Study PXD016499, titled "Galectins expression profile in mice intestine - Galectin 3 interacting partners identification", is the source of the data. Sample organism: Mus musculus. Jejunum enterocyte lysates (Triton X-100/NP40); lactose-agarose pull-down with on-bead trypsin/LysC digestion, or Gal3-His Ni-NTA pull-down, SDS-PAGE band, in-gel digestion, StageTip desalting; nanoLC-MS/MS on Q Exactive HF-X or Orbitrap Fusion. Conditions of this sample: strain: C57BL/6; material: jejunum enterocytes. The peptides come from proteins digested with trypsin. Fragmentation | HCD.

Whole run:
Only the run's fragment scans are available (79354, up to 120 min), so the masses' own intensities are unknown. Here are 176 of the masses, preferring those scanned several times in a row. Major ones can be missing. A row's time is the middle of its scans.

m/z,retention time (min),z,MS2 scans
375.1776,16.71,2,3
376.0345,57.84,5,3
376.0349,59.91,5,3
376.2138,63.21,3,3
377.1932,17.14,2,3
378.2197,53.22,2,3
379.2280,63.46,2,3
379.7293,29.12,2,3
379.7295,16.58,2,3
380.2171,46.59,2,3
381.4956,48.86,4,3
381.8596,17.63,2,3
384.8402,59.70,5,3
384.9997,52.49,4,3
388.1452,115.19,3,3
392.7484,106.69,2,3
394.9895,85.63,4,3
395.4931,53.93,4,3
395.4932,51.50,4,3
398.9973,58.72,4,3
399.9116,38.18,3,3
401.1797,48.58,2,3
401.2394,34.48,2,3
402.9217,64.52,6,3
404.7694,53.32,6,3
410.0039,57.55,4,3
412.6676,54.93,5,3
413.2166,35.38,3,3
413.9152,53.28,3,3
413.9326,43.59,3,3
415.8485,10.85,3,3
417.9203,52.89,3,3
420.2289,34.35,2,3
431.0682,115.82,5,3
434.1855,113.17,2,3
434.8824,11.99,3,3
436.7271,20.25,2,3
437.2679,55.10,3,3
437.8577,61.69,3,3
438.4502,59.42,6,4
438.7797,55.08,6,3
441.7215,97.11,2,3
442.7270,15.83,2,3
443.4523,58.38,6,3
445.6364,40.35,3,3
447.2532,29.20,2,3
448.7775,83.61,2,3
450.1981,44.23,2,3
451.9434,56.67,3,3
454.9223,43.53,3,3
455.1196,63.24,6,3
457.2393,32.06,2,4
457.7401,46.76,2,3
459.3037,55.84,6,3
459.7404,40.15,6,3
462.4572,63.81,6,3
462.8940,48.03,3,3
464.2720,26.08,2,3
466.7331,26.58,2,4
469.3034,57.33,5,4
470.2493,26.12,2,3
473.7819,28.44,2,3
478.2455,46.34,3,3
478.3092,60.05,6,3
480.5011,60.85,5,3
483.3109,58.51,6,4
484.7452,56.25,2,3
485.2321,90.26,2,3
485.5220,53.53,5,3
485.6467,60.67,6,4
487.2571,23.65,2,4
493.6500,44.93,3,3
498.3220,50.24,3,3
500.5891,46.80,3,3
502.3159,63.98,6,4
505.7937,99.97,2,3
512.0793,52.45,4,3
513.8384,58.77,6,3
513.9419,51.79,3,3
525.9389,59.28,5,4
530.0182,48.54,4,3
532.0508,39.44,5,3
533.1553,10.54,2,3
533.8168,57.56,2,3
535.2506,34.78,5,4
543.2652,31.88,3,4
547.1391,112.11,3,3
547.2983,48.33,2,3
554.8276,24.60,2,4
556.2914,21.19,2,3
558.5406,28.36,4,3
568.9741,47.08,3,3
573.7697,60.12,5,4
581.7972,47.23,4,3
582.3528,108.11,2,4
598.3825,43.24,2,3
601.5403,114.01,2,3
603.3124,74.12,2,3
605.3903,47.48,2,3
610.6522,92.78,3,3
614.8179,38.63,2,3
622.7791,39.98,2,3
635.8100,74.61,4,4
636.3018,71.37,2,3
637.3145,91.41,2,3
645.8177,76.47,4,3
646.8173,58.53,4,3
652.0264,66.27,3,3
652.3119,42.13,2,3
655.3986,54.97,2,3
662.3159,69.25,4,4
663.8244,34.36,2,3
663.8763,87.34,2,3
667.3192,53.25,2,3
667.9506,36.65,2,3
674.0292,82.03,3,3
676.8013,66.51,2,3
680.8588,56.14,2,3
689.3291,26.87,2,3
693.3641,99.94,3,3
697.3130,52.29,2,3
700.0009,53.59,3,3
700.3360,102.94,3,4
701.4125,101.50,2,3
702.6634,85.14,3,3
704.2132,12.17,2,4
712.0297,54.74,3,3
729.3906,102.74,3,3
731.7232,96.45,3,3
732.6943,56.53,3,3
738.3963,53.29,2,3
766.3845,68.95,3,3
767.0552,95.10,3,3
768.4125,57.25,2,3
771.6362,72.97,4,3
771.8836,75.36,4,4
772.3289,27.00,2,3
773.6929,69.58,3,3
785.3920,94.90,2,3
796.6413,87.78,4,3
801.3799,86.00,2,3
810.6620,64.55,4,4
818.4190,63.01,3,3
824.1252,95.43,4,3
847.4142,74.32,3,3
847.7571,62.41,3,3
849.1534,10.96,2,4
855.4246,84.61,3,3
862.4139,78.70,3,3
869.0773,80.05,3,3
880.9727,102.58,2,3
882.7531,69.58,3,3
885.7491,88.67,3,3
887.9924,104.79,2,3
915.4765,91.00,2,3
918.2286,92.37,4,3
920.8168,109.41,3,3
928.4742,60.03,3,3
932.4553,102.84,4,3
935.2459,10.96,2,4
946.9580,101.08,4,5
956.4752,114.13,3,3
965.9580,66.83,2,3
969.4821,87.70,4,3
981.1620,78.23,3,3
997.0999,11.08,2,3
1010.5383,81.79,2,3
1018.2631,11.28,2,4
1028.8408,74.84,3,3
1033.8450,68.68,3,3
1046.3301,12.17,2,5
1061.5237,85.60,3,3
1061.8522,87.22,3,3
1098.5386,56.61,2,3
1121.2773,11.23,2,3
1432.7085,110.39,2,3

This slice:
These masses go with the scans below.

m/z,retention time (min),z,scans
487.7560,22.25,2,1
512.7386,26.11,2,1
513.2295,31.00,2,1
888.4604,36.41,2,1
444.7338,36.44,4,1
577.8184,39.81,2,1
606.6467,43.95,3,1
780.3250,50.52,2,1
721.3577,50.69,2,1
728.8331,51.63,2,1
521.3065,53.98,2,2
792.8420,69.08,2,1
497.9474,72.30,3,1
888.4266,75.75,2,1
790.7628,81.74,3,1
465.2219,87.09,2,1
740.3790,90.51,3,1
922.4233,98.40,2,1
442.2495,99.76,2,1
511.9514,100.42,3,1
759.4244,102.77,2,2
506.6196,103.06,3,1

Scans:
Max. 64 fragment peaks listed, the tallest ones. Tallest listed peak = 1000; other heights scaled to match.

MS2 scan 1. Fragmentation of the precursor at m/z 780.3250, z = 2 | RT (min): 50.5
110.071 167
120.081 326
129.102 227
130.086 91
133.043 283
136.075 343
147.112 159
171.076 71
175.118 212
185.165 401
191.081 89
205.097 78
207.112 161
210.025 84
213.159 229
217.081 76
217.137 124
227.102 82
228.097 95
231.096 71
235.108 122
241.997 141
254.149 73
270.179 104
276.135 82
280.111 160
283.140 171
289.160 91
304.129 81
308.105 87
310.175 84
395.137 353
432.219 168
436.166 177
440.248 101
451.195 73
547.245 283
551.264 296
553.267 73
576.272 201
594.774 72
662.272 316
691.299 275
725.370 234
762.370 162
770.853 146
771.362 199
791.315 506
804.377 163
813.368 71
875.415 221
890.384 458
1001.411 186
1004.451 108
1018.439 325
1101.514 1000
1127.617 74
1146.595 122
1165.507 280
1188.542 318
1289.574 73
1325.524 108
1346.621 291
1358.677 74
Interpretation: YAC(+57.02)FQVEN(+0.98)DQER (near certain, 99%)
Matched peaks: y(1)+ = 175.118, y(3)+ = 432.219, y(4)+ = 547.245, y(5)+ = 662.272, y(6)+ = 791.315, y(7)+ = 890.384, y(8)+ = 1018.439, y(9)+ = 1165.507, b(2)+ = 235.108, b(3)+ = 395.137, y(8)-NH3+ = 1001.411, a(2)+ = 207.112, int(C(+57.02)FQ) = 436.166, immonium F = 120.081, immonium C(cam) = 133.043, immonium Y = 136.075

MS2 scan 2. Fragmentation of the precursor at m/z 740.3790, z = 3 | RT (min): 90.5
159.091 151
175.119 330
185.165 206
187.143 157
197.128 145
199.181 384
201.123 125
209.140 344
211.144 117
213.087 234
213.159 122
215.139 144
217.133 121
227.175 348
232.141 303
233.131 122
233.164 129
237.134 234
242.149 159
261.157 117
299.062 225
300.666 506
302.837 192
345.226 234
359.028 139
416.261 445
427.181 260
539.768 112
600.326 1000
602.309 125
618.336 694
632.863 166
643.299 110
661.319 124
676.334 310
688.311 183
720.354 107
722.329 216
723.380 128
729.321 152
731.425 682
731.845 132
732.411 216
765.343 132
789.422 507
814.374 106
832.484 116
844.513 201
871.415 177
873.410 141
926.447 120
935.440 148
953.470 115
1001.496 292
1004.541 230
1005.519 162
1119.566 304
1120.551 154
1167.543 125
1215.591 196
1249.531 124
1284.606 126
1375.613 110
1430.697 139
Interpretation: KPTTTM(+15.99)IPDVDC(+57.02)LLW(+15.99)AIGR (very likely, 85%); something unlisted (long shot, 15%)
Matched peaks: y(1)+ = 175.119, y(2)+ = 232.141, y(3)+ = 345.226, y(4)+ = 416.261, y(5)+ = 618.336, y(6)+ = 731.425, y(7)+ = 844.513, y(8)+ = 1004.541, y(9)+ = 1119.566, y(12)+ = 1430.697, b(6)+ = 676.334, b(7)+ = 789.422, b(9)+ = 1001.496, b(11)+ = 1215.591, b(12)+ = 1375.613, b(12)++ = 688.311, int(AIG) = 242.149, int(PDVD) = 427.181, int(PTTTM(+15.99)I) = 661.319, immonium W = 159.091

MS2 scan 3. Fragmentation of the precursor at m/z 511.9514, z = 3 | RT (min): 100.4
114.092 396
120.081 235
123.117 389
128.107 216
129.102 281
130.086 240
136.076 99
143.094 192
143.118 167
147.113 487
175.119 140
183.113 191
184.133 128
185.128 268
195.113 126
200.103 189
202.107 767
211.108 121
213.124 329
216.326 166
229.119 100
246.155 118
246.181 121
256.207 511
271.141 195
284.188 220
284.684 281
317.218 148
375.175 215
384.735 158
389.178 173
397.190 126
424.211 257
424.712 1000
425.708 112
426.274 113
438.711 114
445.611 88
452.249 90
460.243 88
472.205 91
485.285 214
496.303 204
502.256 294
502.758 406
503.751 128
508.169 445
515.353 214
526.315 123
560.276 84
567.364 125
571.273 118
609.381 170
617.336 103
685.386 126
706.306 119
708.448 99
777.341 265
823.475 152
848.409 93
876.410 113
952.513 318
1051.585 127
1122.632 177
Interpretation: (+42.01)-VAAQAVEDVLHIAR (likely, 80%); something unlisted (long shot, 20%)
Matched peaks: y(1)+ = 175.119, y(2)+ = 246.155, y(4)+ = 496.303, y(5)+ = 609.381, y(6)+ = 708.448, y(7)+ = 823.475, y(8)+ = 952.513, y(9)+ = 1051.585, y(10)+ = 1122.632, b(2)+ = 213.124, y(11)-NH3++ = 617.336, b(2)-H2O+ = 195.113, a(1)+ = 114.092, a(2)+ = 185.128

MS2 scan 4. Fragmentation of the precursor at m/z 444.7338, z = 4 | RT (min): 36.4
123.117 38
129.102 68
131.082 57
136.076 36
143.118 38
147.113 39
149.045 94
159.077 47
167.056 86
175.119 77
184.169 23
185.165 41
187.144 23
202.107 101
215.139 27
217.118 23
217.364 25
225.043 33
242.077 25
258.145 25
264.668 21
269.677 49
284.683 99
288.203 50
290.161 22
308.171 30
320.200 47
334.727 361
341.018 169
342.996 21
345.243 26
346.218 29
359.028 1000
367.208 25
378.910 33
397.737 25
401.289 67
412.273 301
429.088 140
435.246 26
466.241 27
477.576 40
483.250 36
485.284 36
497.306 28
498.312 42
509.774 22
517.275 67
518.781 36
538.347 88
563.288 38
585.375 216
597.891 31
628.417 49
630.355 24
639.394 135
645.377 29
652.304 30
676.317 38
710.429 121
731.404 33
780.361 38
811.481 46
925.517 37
Interpretation: ASGLHAADQNTATHLIR (near certain, 99%)
Matched peaks: y(1)+ = 175.119, y(2)+ = 288.203, y(3)+ = 401.289, y(4)+ = 538.347, y(4)++ = 269.677, y(5)+ = 639.394, y(5)++ = 320.200, y(6)+ = 710.429, y(7)+ = 811.481, y(8)+ = 925.517, y(13)+++ = 483.250, b(2)+ = 159.077, b(5)+ = 466.241, y(9)-NH3++ = 518.781, a(2)+ = 131.082

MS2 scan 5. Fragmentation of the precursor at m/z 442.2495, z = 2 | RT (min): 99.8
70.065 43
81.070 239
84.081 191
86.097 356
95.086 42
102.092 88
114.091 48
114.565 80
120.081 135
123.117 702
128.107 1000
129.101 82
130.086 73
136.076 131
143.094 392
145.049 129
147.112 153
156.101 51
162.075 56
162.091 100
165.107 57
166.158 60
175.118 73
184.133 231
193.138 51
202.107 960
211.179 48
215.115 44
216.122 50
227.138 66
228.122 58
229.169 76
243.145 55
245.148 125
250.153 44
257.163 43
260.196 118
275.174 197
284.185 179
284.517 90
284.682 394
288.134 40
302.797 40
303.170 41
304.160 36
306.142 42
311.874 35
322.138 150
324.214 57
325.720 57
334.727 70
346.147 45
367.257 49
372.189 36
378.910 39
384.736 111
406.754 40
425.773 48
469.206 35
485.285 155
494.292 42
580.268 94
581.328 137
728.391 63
Interpretation: (+42.01)-IFSAYIK (likely, 70%); something unlisted (long shot, 30%)
Matched peaks: y(1)+ = 147.112, y(2)+ = 260.196, y(4)+ = 494.292, y(5)+ = 581.328, y(6)+ = 728.391, b(1)+ = 156.101, b(2)+ = 303.170, y(1)-H2O+ = 129.101, y(1)-NH3+ = 130.086, b(3)-H2O+ = 372.189, a(1)+ = 128.107, a(2)+ = 275.174, int(FSA-H2O) = 288.134, int(FSA) = 306.142, int(SAY) = 322.138, int(FSAY) = 469.206, immonium K-NH3 = 84.081, immonium L/I = 86.097, immonium F = 120.081, immonium Y = 136.076

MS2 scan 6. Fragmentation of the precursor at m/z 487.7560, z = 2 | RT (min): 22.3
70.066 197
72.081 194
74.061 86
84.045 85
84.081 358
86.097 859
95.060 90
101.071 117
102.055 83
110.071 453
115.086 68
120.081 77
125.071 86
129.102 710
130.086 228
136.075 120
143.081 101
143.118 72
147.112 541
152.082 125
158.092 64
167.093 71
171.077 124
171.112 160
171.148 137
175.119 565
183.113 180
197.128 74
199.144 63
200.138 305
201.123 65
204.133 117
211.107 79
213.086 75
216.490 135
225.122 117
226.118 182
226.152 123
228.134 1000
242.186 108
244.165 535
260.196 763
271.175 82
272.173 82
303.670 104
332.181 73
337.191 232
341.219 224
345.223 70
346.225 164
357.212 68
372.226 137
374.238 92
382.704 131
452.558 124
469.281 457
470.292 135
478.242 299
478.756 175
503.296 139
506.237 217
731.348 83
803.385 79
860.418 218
Interpretation: (-17.03)-QVTGHPQPK (near certain, 99%)
Matched peaks: y(1)+ = 147.112, y(2)+ = 244.165, y(3)+ = 372.226, y(4)+ = 469.281, y(5)++ = 303.670, y(6)++ = 332.181, y(7)++ = 382.704, b(2)+ = 211.107, b(5)+ = 506.237, b(7)+ = 731.348, y(1)-H2O+ = 129.102, y(1)-NH3+ = 130.086, a(1)+ = 84.045, a(2)+ = 183.113, a(5)+ = 478.242, precursor-H2O++ = 478.756, immonium P = 70.066, immonium V = 72.081, immonium T = 74.061, immonium K-NH3 = 84.081, immonium Q = 101.071, immonium H = 110.071

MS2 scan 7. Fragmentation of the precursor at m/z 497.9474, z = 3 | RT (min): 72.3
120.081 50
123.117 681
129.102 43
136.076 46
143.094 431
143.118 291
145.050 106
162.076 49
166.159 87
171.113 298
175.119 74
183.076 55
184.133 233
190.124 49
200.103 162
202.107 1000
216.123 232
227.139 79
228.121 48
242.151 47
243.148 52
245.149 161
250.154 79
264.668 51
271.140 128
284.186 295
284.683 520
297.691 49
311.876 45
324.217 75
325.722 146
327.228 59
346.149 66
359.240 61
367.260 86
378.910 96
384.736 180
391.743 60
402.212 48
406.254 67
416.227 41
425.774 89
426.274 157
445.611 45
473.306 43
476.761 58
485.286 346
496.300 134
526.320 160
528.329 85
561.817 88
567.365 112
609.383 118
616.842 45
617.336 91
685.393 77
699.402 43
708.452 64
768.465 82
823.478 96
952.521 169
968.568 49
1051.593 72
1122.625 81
Interpretation: VAAQAVEDVLHIAR (near certain, 99%)
Matched peaks: y(1)+ = 175.119, y(3)+ = 359.240, y(4)+ = 496.300, y(5)+ = 609.383, y(6)+ = 708.452, y(7)+ = 823.478, y(8)+ = 952.521, y(8)++ = 476.761, y(9)+ = 1051.593, y(10)+ = 1122.625, y(10)++ = 561.817, b(2)+ = 171.113, b(3)+ = 242.151, y(11)-H2O++ = 616.842, y(11)-NH3++ = 617.336, a(2)+ = 143.118, int(AAQ) = 271.140

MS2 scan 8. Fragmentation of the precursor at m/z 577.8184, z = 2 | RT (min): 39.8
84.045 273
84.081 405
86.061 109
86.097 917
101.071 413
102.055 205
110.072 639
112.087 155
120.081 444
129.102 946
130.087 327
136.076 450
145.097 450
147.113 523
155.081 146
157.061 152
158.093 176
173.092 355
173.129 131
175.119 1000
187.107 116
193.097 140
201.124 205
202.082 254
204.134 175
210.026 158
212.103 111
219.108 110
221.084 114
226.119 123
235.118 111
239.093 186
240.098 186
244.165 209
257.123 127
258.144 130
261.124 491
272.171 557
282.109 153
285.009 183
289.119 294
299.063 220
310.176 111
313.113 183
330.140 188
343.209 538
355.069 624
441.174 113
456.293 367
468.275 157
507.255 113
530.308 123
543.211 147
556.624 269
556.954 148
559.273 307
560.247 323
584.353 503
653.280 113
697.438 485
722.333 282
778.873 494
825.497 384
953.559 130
Interpretation: SNQQLQLAPR (near certain, 99%)
Matched peaks: y(1)+ = 175.119, y(2)+ = 272.171, y(3)+ = 343.209, y(4)+ = 456.293, y(5)+ = 584.353, y(6)+ = 697.438, y(7)+ = 825.497, y(8)+ = 953.559, b(2)+ = 202.082, b(3)+ = 330.140, y(1)-NH3+ = 158.093, b(3)-NH3+ = 313.113, b(4)-NH3+ = 441.174, immonium Q-NH3 = 84.045, immonium L/I = 86.097, immonium Q = 101.071, immonium R-NH3 = 112.087

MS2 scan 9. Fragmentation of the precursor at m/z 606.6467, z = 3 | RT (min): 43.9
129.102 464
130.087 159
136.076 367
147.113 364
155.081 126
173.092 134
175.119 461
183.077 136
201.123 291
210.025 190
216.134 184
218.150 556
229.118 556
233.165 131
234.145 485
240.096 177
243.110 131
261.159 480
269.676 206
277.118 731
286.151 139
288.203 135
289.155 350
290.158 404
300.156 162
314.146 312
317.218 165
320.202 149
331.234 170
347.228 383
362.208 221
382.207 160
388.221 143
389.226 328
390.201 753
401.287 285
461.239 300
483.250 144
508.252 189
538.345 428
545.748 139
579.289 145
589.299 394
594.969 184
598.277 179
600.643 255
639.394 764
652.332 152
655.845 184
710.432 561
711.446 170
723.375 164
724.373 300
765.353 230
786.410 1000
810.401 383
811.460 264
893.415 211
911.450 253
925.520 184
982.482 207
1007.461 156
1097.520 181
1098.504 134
Against scan 4, this peptide measures about 42.01 Da heavier. The peaks in common include that scan's y(2)+, y(3)+, y(4)+, y(4)++, y(5)+, y(5)++, y(6)+ and y(8)+. Shifted by that mass: that scan's b(5)+ to 508.252.
Interpretation: (+42.01)-ASGLHAADQNTATHLIR (likely, 80%); something unlisted (long shot, 20%)
Matched peaks: y(1)+ = 175.119, y(2)+ = 288.203, y(3)+ = 401.287, y(4)+ = 538.345, y(4)++ = 269.676, y(5)+ = 639.394, y(5)++ = 320.202, y(6)+ = 710.432, y(8)+ = 925.520, y(12)++ = 655.845, y(13)++ = 724.373, b(5)+ = 508.252, b(6)+ = 579.289, b(8)+ = 765.353, b(9)+ = 893.415, b(10)+ = 1007.461, b(2)-H2O+ = 183.077, b(3)-H2O+ = 240.096, b(11)-H2O++ = 545.748, a(2)+ = 173.092, precursor-H2O+++ = 600.643

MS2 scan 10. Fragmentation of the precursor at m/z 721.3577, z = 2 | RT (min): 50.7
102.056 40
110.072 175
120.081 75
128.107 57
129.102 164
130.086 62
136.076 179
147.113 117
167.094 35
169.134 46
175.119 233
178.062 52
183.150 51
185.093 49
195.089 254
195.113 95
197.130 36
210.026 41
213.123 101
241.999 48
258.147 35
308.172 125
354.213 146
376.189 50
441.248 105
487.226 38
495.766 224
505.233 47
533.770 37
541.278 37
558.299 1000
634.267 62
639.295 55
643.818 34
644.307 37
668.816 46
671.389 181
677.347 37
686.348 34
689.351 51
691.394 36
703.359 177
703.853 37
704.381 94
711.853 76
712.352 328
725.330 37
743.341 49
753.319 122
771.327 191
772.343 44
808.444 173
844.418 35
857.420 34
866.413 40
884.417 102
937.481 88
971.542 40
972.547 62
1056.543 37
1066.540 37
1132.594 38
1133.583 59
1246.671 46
Interpretation: (+42.01)-LGYEEHIPGQTR (very likely, 85%); something unlisted (long shot, 15%)
Matched peaks: y(1)+ = 175.119, y(5)+ = 558.299, y(6)+ = 671.389, y(7)+ = 808.444, y(8)+ = 937.481, y(9)+ = 1066.540, y(9)++ = 533.770, y(11)++ = 643.818, b(2)+ = 213.123, b(3)+ = 376.189, b(4)+ = 505.233, b(5)+ = 634.267, b(6)+ = 771.327, b(7)+ = 884.417, y(5)-NH3+ = 541.278, b(2)-H2O+ = 195.113, b(4)-H2O+ = 487.226, b(6)-H2O+ = 753.319, b(7)-H2O+ = 866.413, a(1)+ = 128.107, a(6)+ = 743.341, precursor-H2O++ = 712.352, immonium E = 102.056, immonium H = 110.072, immonium Y = 136.076

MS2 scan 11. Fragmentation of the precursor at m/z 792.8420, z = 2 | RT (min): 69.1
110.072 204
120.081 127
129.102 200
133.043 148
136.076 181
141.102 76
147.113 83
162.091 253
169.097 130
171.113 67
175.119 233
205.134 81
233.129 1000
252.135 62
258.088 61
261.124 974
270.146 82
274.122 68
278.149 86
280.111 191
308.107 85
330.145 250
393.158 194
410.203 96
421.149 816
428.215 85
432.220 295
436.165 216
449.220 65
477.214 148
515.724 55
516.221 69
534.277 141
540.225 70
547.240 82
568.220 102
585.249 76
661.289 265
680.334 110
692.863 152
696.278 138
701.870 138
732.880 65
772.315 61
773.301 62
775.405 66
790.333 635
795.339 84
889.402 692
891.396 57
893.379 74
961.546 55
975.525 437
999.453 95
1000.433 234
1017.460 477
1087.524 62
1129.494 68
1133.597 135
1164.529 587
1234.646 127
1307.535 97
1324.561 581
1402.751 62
Interpretation: (+26.02)-YAC(+57.02)FQVENDQER (very likely, 85%); something unlisted (long shot, 15%)
Matched peaks: y(1)+ = 175.119, y(3)+ = 432.220, y(5)+ = 661.289, y(6)+ = 790.333, y(7)+ = 889.402, y(8)+ = 1017.460, y(9)+ = 1164.529, y(10)+ = 1324.561, b(2)+ = 261.124, b(3)+ = 421.149, b(4)+ = 568.220, b(5)+ = 696.278, y(6)-H2O+ = 772.315, y(6)-NH3+ = 773.301, y(8)-H2O+ = 999.453, y(8)-NH3+ = 1000.433, y(10)-NH3+ = 1307.535, a(1)+ = 162.091, a(2)+ = 233.129, a(3)+ = 393.158, a(4)+ = 540.225, int(C(+57.02)F-CO) = 280.111, int(C(+57.02)F) = 308.107, int(C(+57.02)FQ) = 436.165, immonium F = 120.081, immonium C(cam) = 133.043, immonium Y = 136.076

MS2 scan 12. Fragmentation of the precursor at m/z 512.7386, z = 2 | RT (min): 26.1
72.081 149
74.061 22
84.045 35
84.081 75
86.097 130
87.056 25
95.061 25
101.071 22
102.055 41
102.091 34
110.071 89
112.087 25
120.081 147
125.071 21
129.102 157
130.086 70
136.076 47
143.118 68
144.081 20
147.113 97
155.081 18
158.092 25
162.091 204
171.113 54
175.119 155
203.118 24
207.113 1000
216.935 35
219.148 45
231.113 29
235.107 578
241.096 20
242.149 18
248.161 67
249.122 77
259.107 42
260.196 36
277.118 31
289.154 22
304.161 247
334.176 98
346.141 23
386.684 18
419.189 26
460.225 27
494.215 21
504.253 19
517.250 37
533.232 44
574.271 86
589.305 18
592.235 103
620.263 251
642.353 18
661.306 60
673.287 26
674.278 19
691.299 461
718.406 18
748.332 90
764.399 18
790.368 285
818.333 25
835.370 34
Interpretation: SFVASNDER (near certain, 99%)
Matched peaks: y(1)+ = 175.119, y(2)+ = 304.161, y(3)+ = 419.189, y(4)+ = 533.232, y(5)+ = 620.263, y(6)+ = 691.299, y(7)+ = 790.368, b(2)+ = 235.107, b(3)+ = 334.176, y(1)-NH3+ = 158.092, y(6)-H2O+ = 673.287, y(6)-NH3+ = 674.278, y(7)-H2O++ = 386.684, a(2)+ = 207.113, int(VA-CO) = 143.118, int(VA) = 171.113, immonium V = 72.081, immonium E-H2O = 84.045, immonium N = 87.056, immonium E = 102.055, immonium R-NH3 = 112.087, immonium F = 120.081

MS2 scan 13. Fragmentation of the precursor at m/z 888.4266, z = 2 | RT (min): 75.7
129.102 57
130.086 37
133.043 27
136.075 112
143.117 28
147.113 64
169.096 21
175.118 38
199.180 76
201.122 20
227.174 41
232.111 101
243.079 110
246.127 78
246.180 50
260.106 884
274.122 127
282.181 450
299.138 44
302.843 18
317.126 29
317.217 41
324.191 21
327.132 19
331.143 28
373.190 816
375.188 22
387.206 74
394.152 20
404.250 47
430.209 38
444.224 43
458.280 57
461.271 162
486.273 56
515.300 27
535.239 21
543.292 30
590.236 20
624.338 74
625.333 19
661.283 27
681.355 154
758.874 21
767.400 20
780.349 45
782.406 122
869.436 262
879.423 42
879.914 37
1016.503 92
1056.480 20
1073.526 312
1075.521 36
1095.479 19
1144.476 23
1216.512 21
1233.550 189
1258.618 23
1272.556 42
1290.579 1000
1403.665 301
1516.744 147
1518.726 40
Interpretation: VC(+57.02)LIGC(+57.02)GFSTGYGSAVK (near certain, 99%)
Matched peaks: y(1)+ = 147.113, y(2)+ = 246.180, y(3)+ = 317.217, y(4)+ = 404.250, y(5)+ = 461.271, y(6)+ = 624.338, y(7)+ = 681.355, y(8)+ = 782.406, y(9)+ = 869.436, y(10)+ = 1016.503, y(11)+ = 1073.526, y(12)+ = 1233.550, y(13)+ = 1290.579, y(14)+ = 1403.665, y(15)+ = 1516.744, y(15)++ = 758.874, b(2)+ = 260.106, b(3)+ = 373.190, b(4)+ = 486.273, b(5)+ = 543.292, b(10)+ = 1095.479, y(1)-H2O+ = 129.102, y(1)-NH3+ = 130.086, y(12)-NH3+ = 1216.512, y(13)-H2O+ = 1272.556, a(2)+ = 232.111, a(4)+ = 458.280, a(5)+ = 515.300, precursor-H2O++ = 879.423, precursor-NH3++ = 879.914, int(LI-CO) = 199.180, int(LI) = 227.174, int(C(+57.02)L-CO) = 246.127, int(C(+57.02)L) = 274.122, int(IGC(+57.02)) = 331.143, int(C(+57.02)LI) = 387.206, int(C(+57.02)LIG) = 444.224, immonium C(cam) = 133.043, immonium Y = 136.075

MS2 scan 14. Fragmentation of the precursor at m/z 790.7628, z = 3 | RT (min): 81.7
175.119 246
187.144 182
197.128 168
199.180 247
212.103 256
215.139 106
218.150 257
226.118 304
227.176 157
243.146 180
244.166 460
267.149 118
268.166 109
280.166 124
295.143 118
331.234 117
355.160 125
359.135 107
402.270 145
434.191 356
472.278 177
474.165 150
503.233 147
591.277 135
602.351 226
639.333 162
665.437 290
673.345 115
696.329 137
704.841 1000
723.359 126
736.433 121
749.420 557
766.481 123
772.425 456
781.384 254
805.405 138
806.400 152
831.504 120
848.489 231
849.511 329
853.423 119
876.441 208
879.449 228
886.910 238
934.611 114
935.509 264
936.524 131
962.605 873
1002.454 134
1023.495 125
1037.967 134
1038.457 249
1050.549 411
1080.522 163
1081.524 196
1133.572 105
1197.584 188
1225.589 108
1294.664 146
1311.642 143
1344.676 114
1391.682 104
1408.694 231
Interpretation: ILNKPVPSLPNM(+15.99)DSVFAEAIAK (near certain, 99%)
Matched peaks: y(2)+ = 218.150, y(3)+ = 331.234, y(4)+ = 402.270, y(6)+ = 602.351, y(7)+ = 749.420, y(8)+ = 848.489, y(9)+ = 935.509, y(10)+ = 1050.549, y(11)+ = 1197.584, y(12)+ = 1311.642, y(13)+ = 1408.694, y(13)++ = 704.841, y(16)++ = 853.423, b(2)+ = 227.176, b(6)+ = 665.437, b(8)+ = 849.511, b(9)+ = 962.605, y(13)-CH4SO+ = 1344.676, y(13)-NH3++ = 696.329, b(8)-H2O+ = 831.504, a(2)+ = 199.180, a(9)+ = 934.611, int(PV) = 197.128, int(PN) = 212.103, int(NK) = 243.146, int(PNM(+15.99)D) = 474.165

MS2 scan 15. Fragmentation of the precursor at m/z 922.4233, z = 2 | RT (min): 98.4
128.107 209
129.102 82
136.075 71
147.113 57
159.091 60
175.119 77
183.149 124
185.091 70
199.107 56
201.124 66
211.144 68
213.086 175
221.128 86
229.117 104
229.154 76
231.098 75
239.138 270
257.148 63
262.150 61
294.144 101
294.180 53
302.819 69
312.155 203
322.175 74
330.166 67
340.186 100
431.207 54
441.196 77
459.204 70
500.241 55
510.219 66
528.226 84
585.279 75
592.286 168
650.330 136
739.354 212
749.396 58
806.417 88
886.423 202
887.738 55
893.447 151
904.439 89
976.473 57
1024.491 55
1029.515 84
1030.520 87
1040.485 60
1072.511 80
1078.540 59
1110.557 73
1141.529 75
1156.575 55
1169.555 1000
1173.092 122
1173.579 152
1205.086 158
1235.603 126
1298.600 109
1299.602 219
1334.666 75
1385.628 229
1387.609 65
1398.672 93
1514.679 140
Interpretation: ETVESEPWFFGC(+57.02)ISR (near certain, 99%)
Matched peaks: y(1)+ = 175.119, y(2)+ = 262.150, y(5)+ = 592.286, y(6)+ = 739.354, y(7)+ = 886.423, y(8)+ = 1072.511, y(9)+ = 1169.555, y(9)++ = 585.279, y(10)+ = 1298.600, y(11)+ = 1385.628, y(12)+ = 1514.679, b(2)+ = 231.098, b(3)+ = 330.166, b(4)+ = 459.204, b(2)-H2O+ = 213.086, b(3)-H2O+ = 312.155, b(4)-H2O+ = 441.196, b(5)-H2O+ = 528.226, int(TV) = 201.124, int(VE) = 229.117, int(PWF) = 431.207, immonium W = 159.091

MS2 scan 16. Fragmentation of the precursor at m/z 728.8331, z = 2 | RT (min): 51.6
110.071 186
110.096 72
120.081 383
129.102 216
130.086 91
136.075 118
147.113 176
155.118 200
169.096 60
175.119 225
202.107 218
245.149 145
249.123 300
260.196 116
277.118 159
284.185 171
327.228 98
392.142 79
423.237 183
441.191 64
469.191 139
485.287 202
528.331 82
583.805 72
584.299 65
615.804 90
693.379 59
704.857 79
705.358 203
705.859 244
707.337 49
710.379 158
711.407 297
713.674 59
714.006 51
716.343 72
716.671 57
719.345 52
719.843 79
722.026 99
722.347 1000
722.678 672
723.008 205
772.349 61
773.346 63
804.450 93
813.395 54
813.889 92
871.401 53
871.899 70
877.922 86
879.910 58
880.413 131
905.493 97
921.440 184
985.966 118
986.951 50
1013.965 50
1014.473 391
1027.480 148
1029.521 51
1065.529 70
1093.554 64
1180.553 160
Interpretation: FEDC(+57.02)TSENTLIK (near certain, 99%)
Matched peaks: y(1)+ = 147.113, y(2)+ = 260.196, y(7)+ = 804.450, y(8)+ = 905.493, y(9)+ = 1065.529, y(10)+ = 1180.553, b(2)+ = 277.118, b(3)+ = 392.142, y(1)-H2O+ = 129.102, y(1)-NH3+ = 130.086, a(2)+ = 249.123, immonium F = 120.081

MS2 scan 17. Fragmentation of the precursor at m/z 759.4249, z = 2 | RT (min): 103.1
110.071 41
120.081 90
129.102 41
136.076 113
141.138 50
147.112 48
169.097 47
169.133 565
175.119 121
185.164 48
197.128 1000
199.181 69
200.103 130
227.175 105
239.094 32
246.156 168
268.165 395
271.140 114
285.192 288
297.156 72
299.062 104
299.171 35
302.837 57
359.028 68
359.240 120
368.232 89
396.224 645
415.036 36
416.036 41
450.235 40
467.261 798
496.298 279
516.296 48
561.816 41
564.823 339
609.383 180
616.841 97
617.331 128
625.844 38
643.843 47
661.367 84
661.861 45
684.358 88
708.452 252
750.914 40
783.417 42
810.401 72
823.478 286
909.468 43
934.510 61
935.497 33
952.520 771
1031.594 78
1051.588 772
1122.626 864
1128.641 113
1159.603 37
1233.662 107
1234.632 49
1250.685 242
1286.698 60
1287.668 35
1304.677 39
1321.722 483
Relative to scan 7, the neutral mass is about 26.01 Da heavier. Shared peaks include scan 7's y(4)+, y(5)+, y(6)+, y(7)+, y(8)+, y(9)+, y(10)+ and y(10)++. Shifted by that mass: scan 7's b(2)+ to 197.128, b(3)+ to 268.165.
Interpretation: (+26.02)-VAAQAVEDVLHIAR (very likely, 85%); something unlisted (long shot, 15%)
Matched peaks: y(1)+ = 175.119, y(2)+ = 246.156, y(3)+ = 359.240, y(4)+ = 496.298, y(5)+ = 609.383, y(6)+ = 708.452, y(7)+ = 823.478, y(8)+ = 952.520, y(9)+ = 1051.588, y(10)+ = 1122.626, y(10)++ = 561.816, y(11)+ = 1250.685, y(11)++ = 625.844, y(12)+ = 1321.722, y(12)++ = 661.367, b(2)+ = 197.128, b(3)+ = 268.165, b(4)+ = 396.224, b(5)+ = 467.261, b(8)+ = 810.401, b(9)+ = 909.468, b(11)+ = 1159.603, y(8)-H2O+ = 934.510, y(8)-NH3+ = 935.497, y(11)-NH3+ = 1233.662, y(11)-H2O++ = 616.841, y(11)-NH3++ = 617.331, b(5)-NH3+ = 450.235, a(2)+ = 169.133, a(4)+ = 368.232, precursor-NH3++ = 750.914, int(AQ) = 200.103, int(AAQ) = 271.140, int(QAV) = 299.171, immonium H = 110.071

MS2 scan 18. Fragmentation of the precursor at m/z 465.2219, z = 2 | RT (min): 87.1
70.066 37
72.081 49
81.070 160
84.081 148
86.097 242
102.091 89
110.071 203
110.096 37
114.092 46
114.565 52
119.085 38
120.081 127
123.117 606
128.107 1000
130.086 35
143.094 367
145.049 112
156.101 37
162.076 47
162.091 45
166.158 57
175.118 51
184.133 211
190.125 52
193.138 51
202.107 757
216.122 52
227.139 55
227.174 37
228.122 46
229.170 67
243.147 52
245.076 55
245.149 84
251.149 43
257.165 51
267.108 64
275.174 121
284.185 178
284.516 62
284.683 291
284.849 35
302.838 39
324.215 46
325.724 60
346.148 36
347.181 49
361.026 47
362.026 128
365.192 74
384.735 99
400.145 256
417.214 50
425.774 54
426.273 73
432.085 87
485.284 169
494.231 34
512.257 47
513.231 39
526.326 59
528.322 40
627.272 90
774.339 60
Interpretation: (+42.01)-LFNIHED (toss-up, 50%); something unlisted (toss-up, 50%)
Matched peaks: y(3)+ = 400.145, y(4)+ = 513.231, y(5)+ = 627.272, y(6)+ = 774.339, b(1)+ = 156.101, b(3)+ = 417.214, y(2)-H2O+ = 245.076, a(1)+ = 128.107, a(2)+ = 275.174, int(NIH) = 365.192, int(NIHE) = 494.231, int(FNIH) = 512.257, immonium L/I = 86.097, immonium H = 110.071, immonium F = 120.081

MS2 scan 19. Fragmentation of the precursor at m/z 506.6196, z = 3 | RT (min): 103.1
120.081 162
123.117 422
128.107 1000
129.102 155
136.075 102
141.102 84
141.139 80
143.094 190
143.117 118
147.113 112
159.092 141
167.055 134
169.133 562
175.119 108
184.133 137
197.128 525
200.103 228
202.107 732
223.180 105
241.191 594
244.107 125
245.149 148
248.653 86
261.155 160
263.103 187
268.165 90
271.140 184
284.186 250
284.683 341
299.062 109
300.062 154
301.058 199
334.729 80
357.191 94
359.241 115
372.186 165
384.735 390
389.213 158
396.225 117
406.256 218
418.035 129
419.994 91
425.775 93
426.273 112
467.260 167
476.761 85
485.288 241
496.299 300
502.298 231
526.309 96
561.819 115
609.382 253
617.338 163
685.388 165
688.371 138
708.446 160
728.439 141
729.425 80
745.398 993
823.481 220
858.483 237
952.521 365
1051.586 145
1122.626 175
Same neutral mass as scan 17, at another charge and at about the same time. Recurring here: that scan's y(4)+, y(5)+, y(6)+, y(7)+, y(8)+, y(9)+, y(10)+ and y(10)++.
Interpretation: (+26.02)-VAAQAVEDVLHIAR (likely, 75%); something unlisted (long shot, 25%)
Matched peaks: y(1)+ = 175.119, y(3)+ = 359.241, y(4)+ = 496.299, y(4)++ = 248.653, y(5)+ = 609.382, y(6)+ = 708.446, y(7)+ = 823.481, y(8)+ = 952.521, y(8)++ = 476.761, y(9)+ = 1051.586, y(10)+ = 1122.626, y(10)++ = 561.819, b(2)+ = 197.128, b(3)+ = 268.165, b(4)+ = 396.225, b(5)+ = 467.260, y(11)-NH3++ = 617.338, y(13)-NH3++ = 688.371, a(2)+ = 169.133, int(AAQ) = 271.140

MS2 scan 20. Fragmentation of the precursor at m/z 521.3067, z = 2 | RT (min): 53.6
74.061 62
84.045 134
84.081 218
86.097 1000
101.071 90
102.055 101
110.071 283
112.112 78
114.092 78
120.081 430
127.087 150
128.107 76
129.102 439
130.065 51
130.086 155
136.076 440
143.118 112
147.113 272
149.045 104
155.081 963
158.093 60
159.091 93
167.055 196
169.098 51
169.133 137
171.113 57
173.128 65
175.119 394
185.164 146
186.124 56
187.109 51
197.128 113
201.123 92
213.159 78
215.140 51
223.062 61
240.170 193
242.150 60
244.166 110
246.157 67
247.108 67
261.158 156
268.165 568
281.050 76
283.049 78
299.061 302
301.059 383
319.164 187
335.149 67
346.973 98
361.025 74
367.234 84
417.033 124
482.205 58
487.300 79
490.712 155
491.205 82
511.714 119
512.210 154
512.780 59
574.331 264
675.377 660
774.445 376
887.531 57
Interpretation: (+26.02)-AGIVTSLQAR (very likely, 85%); something unlisted (long shot, 15%)
Matched peaks: y(1)+ = 175.119, y(2)+ = 246.157, y(4)+ = 487.300, y(5)+ = 574.331, y(6)+ = 675.377, y(7)+ = 774.445, y(8)+ = 887.531, b(2)+ = 155.081, b(3)+ = 268.165, b(4)+ = 367.234, y(1)-NH3+ = 158.093, a(2)+ = 127.087, a(3)+ = 240.170, int(GI-CO) = 143.118, int(GI) = 171.113, int(VT-CO) = 173.128, int(IV-CO) = 185.164, int(VT) = 201.123, int(IV) = 213.159, int(LQ) = 242.150, immonium T = 74.061, immonium Q-NH3 = 84.045, immonium L/I = 86.097, immonium Q = 101.071

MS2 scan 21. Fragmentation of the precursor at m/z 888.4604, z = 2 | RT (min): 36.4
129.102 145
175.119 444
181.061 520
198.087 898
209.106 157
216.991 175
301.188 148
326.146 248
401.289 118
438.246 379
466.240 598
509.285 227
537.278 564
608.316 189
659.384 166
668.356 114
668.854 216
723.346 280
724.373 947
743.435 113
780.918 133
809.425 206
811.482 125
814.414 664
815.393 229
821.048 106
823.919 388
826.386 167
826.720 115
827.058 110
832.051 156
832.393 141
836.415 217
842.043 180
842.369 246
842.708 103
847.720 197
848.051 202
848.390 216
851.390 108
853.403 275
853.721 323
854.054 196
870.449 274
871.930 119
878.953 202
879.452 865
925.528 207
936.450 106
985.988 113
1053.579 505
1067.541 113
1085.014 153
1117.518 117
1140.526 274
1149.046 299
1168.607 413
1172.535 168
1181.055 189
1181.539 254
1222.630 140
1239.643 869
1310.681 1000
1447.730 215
The same neutral mass as scan 4, in a different charge state and at about the same time. Recurring here: scan 4's b(5)+, y(1)+, y(3)+, y(7)+ and y(8)+.
Interpretation: ASGLHAADQNTATHLIR (near certain, 99%)
Matched peaks: y(1)+ = 175.119, y(3)+ = 401.289, y(7)+ = 811.482, y(8)+ = 925.528, y(9)+ = 1053.579, y(10)+ = 1168.607, y(11)+ = 1239.643, y(12)+ = 1310.681, y(13)+ = 1447.730, y(13)++ = 724.373, y(14)++ = 780.918, y(15)++ = 809.425, b(5)+ = 466.240, b(6)+ = 537.278, b(7)+ = 608.316, b(8)+ = 723.346, b(3)-H2O+ = 198.087, a(5)+ = 438.246, a(6)+ = 509.285, precursor-H2O++ = 879.452

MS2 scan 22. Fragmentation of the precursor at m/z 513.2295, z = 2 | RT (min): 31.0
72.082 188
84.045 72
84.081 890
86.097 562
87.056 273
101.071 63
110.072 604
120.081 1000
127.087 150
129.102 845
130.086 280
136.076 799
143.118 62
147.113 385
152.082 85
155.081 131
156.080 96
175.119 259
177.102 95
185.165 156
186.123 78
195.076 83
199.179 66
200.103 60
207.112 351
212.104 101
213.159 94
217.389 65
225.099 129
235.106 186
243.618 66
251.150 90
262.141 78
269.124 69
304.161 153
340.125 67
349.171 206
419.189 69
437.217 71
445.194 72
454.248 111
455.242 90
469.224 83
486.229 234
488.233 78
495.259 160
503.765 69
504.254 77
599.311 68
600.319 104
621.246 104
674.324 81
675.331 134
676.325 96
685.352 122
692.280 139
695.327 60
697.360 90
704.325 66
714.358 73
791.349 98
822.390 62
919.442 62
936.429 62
Against scan 12, the neutral mass is about 0.98 Da heavier. Recurring here: that scan's b(2)+, y(1)+, y(2)+ and y(3)+. Shifted by that mass: that scan's y(5)+ to 621.246, y(6)+ to 692.280, y(7)+ to 791.349.
Interpretation: SFVASN(+0.98)DER (likely, 80%); something unlisted (long shot, 20%)
Matched peaks: y(1)+ = 175.119, y(2)+ = 304.161, y(3)+ = 419.189, y(5)+ = 621.246, y(6)+ = 692.280, y(7)+ = 791.349, b(2)+ = 235.106, a(2)+ = 207.112, immonium V = 72.082, immonium E-H2O = 84.045, immonium F = 120.081

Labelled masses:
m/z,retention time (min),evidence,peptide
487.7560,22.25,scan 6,(-17.03)-QVTGHPQPK
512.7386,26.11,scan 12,SFVASNDER
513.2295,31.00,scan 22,SFVASN(+0.98)DER (uncertain)
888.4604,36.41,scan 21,ASGLHAADQNTATHLIR
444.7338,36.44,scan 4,ASGLHAADQNTATHLIR
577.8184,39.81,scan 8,SNQQLQLAPR
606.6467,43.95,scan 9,(+42.01)-ASGLHAADQNTATHLIR (uncertain)
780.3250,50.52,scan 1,YAC(+57.02)FQVEN(+0.98)DQER
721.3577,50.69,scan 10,(+42.01)-LGYEEHIPGQTR
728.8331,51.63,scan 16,FEDC(+57.02)TSENTLIK
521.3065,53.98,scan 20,(+26.02)-AGIVTSLQAR
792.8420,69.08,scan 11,(+26.02)-YAC(+57.02)FQVENDQER
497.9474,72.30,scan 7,VAAQAVEDVLHIAR
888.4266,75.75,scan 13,VC(+57.02)LIGC(+57.02)GFSTGYGSAVK
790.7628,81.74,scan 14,ILNKPVPSLPNM(+15.99)DSVFAEAIAK
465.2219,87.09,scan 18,(+42.01)-LFNIHED (only a guess)
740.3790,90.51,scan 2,KPTTTM(+15.99)IPDVDC(+57.02)LLW(+15.99)AIGR
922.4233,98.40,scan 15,ETVESEPWFFGC(+57.02)ISR
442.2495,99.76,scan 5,(+42.01)-IFSAYIK (uncertain)
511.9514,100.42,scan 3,(+42.01)-VAAQAVEDVLHIAR (uncertain)
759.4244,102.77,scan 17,(+26.02)-VAAQAVEDVLHIAR
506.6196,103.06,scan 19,(+26.02)-VAAQAVEDVLHIAR (uncertain)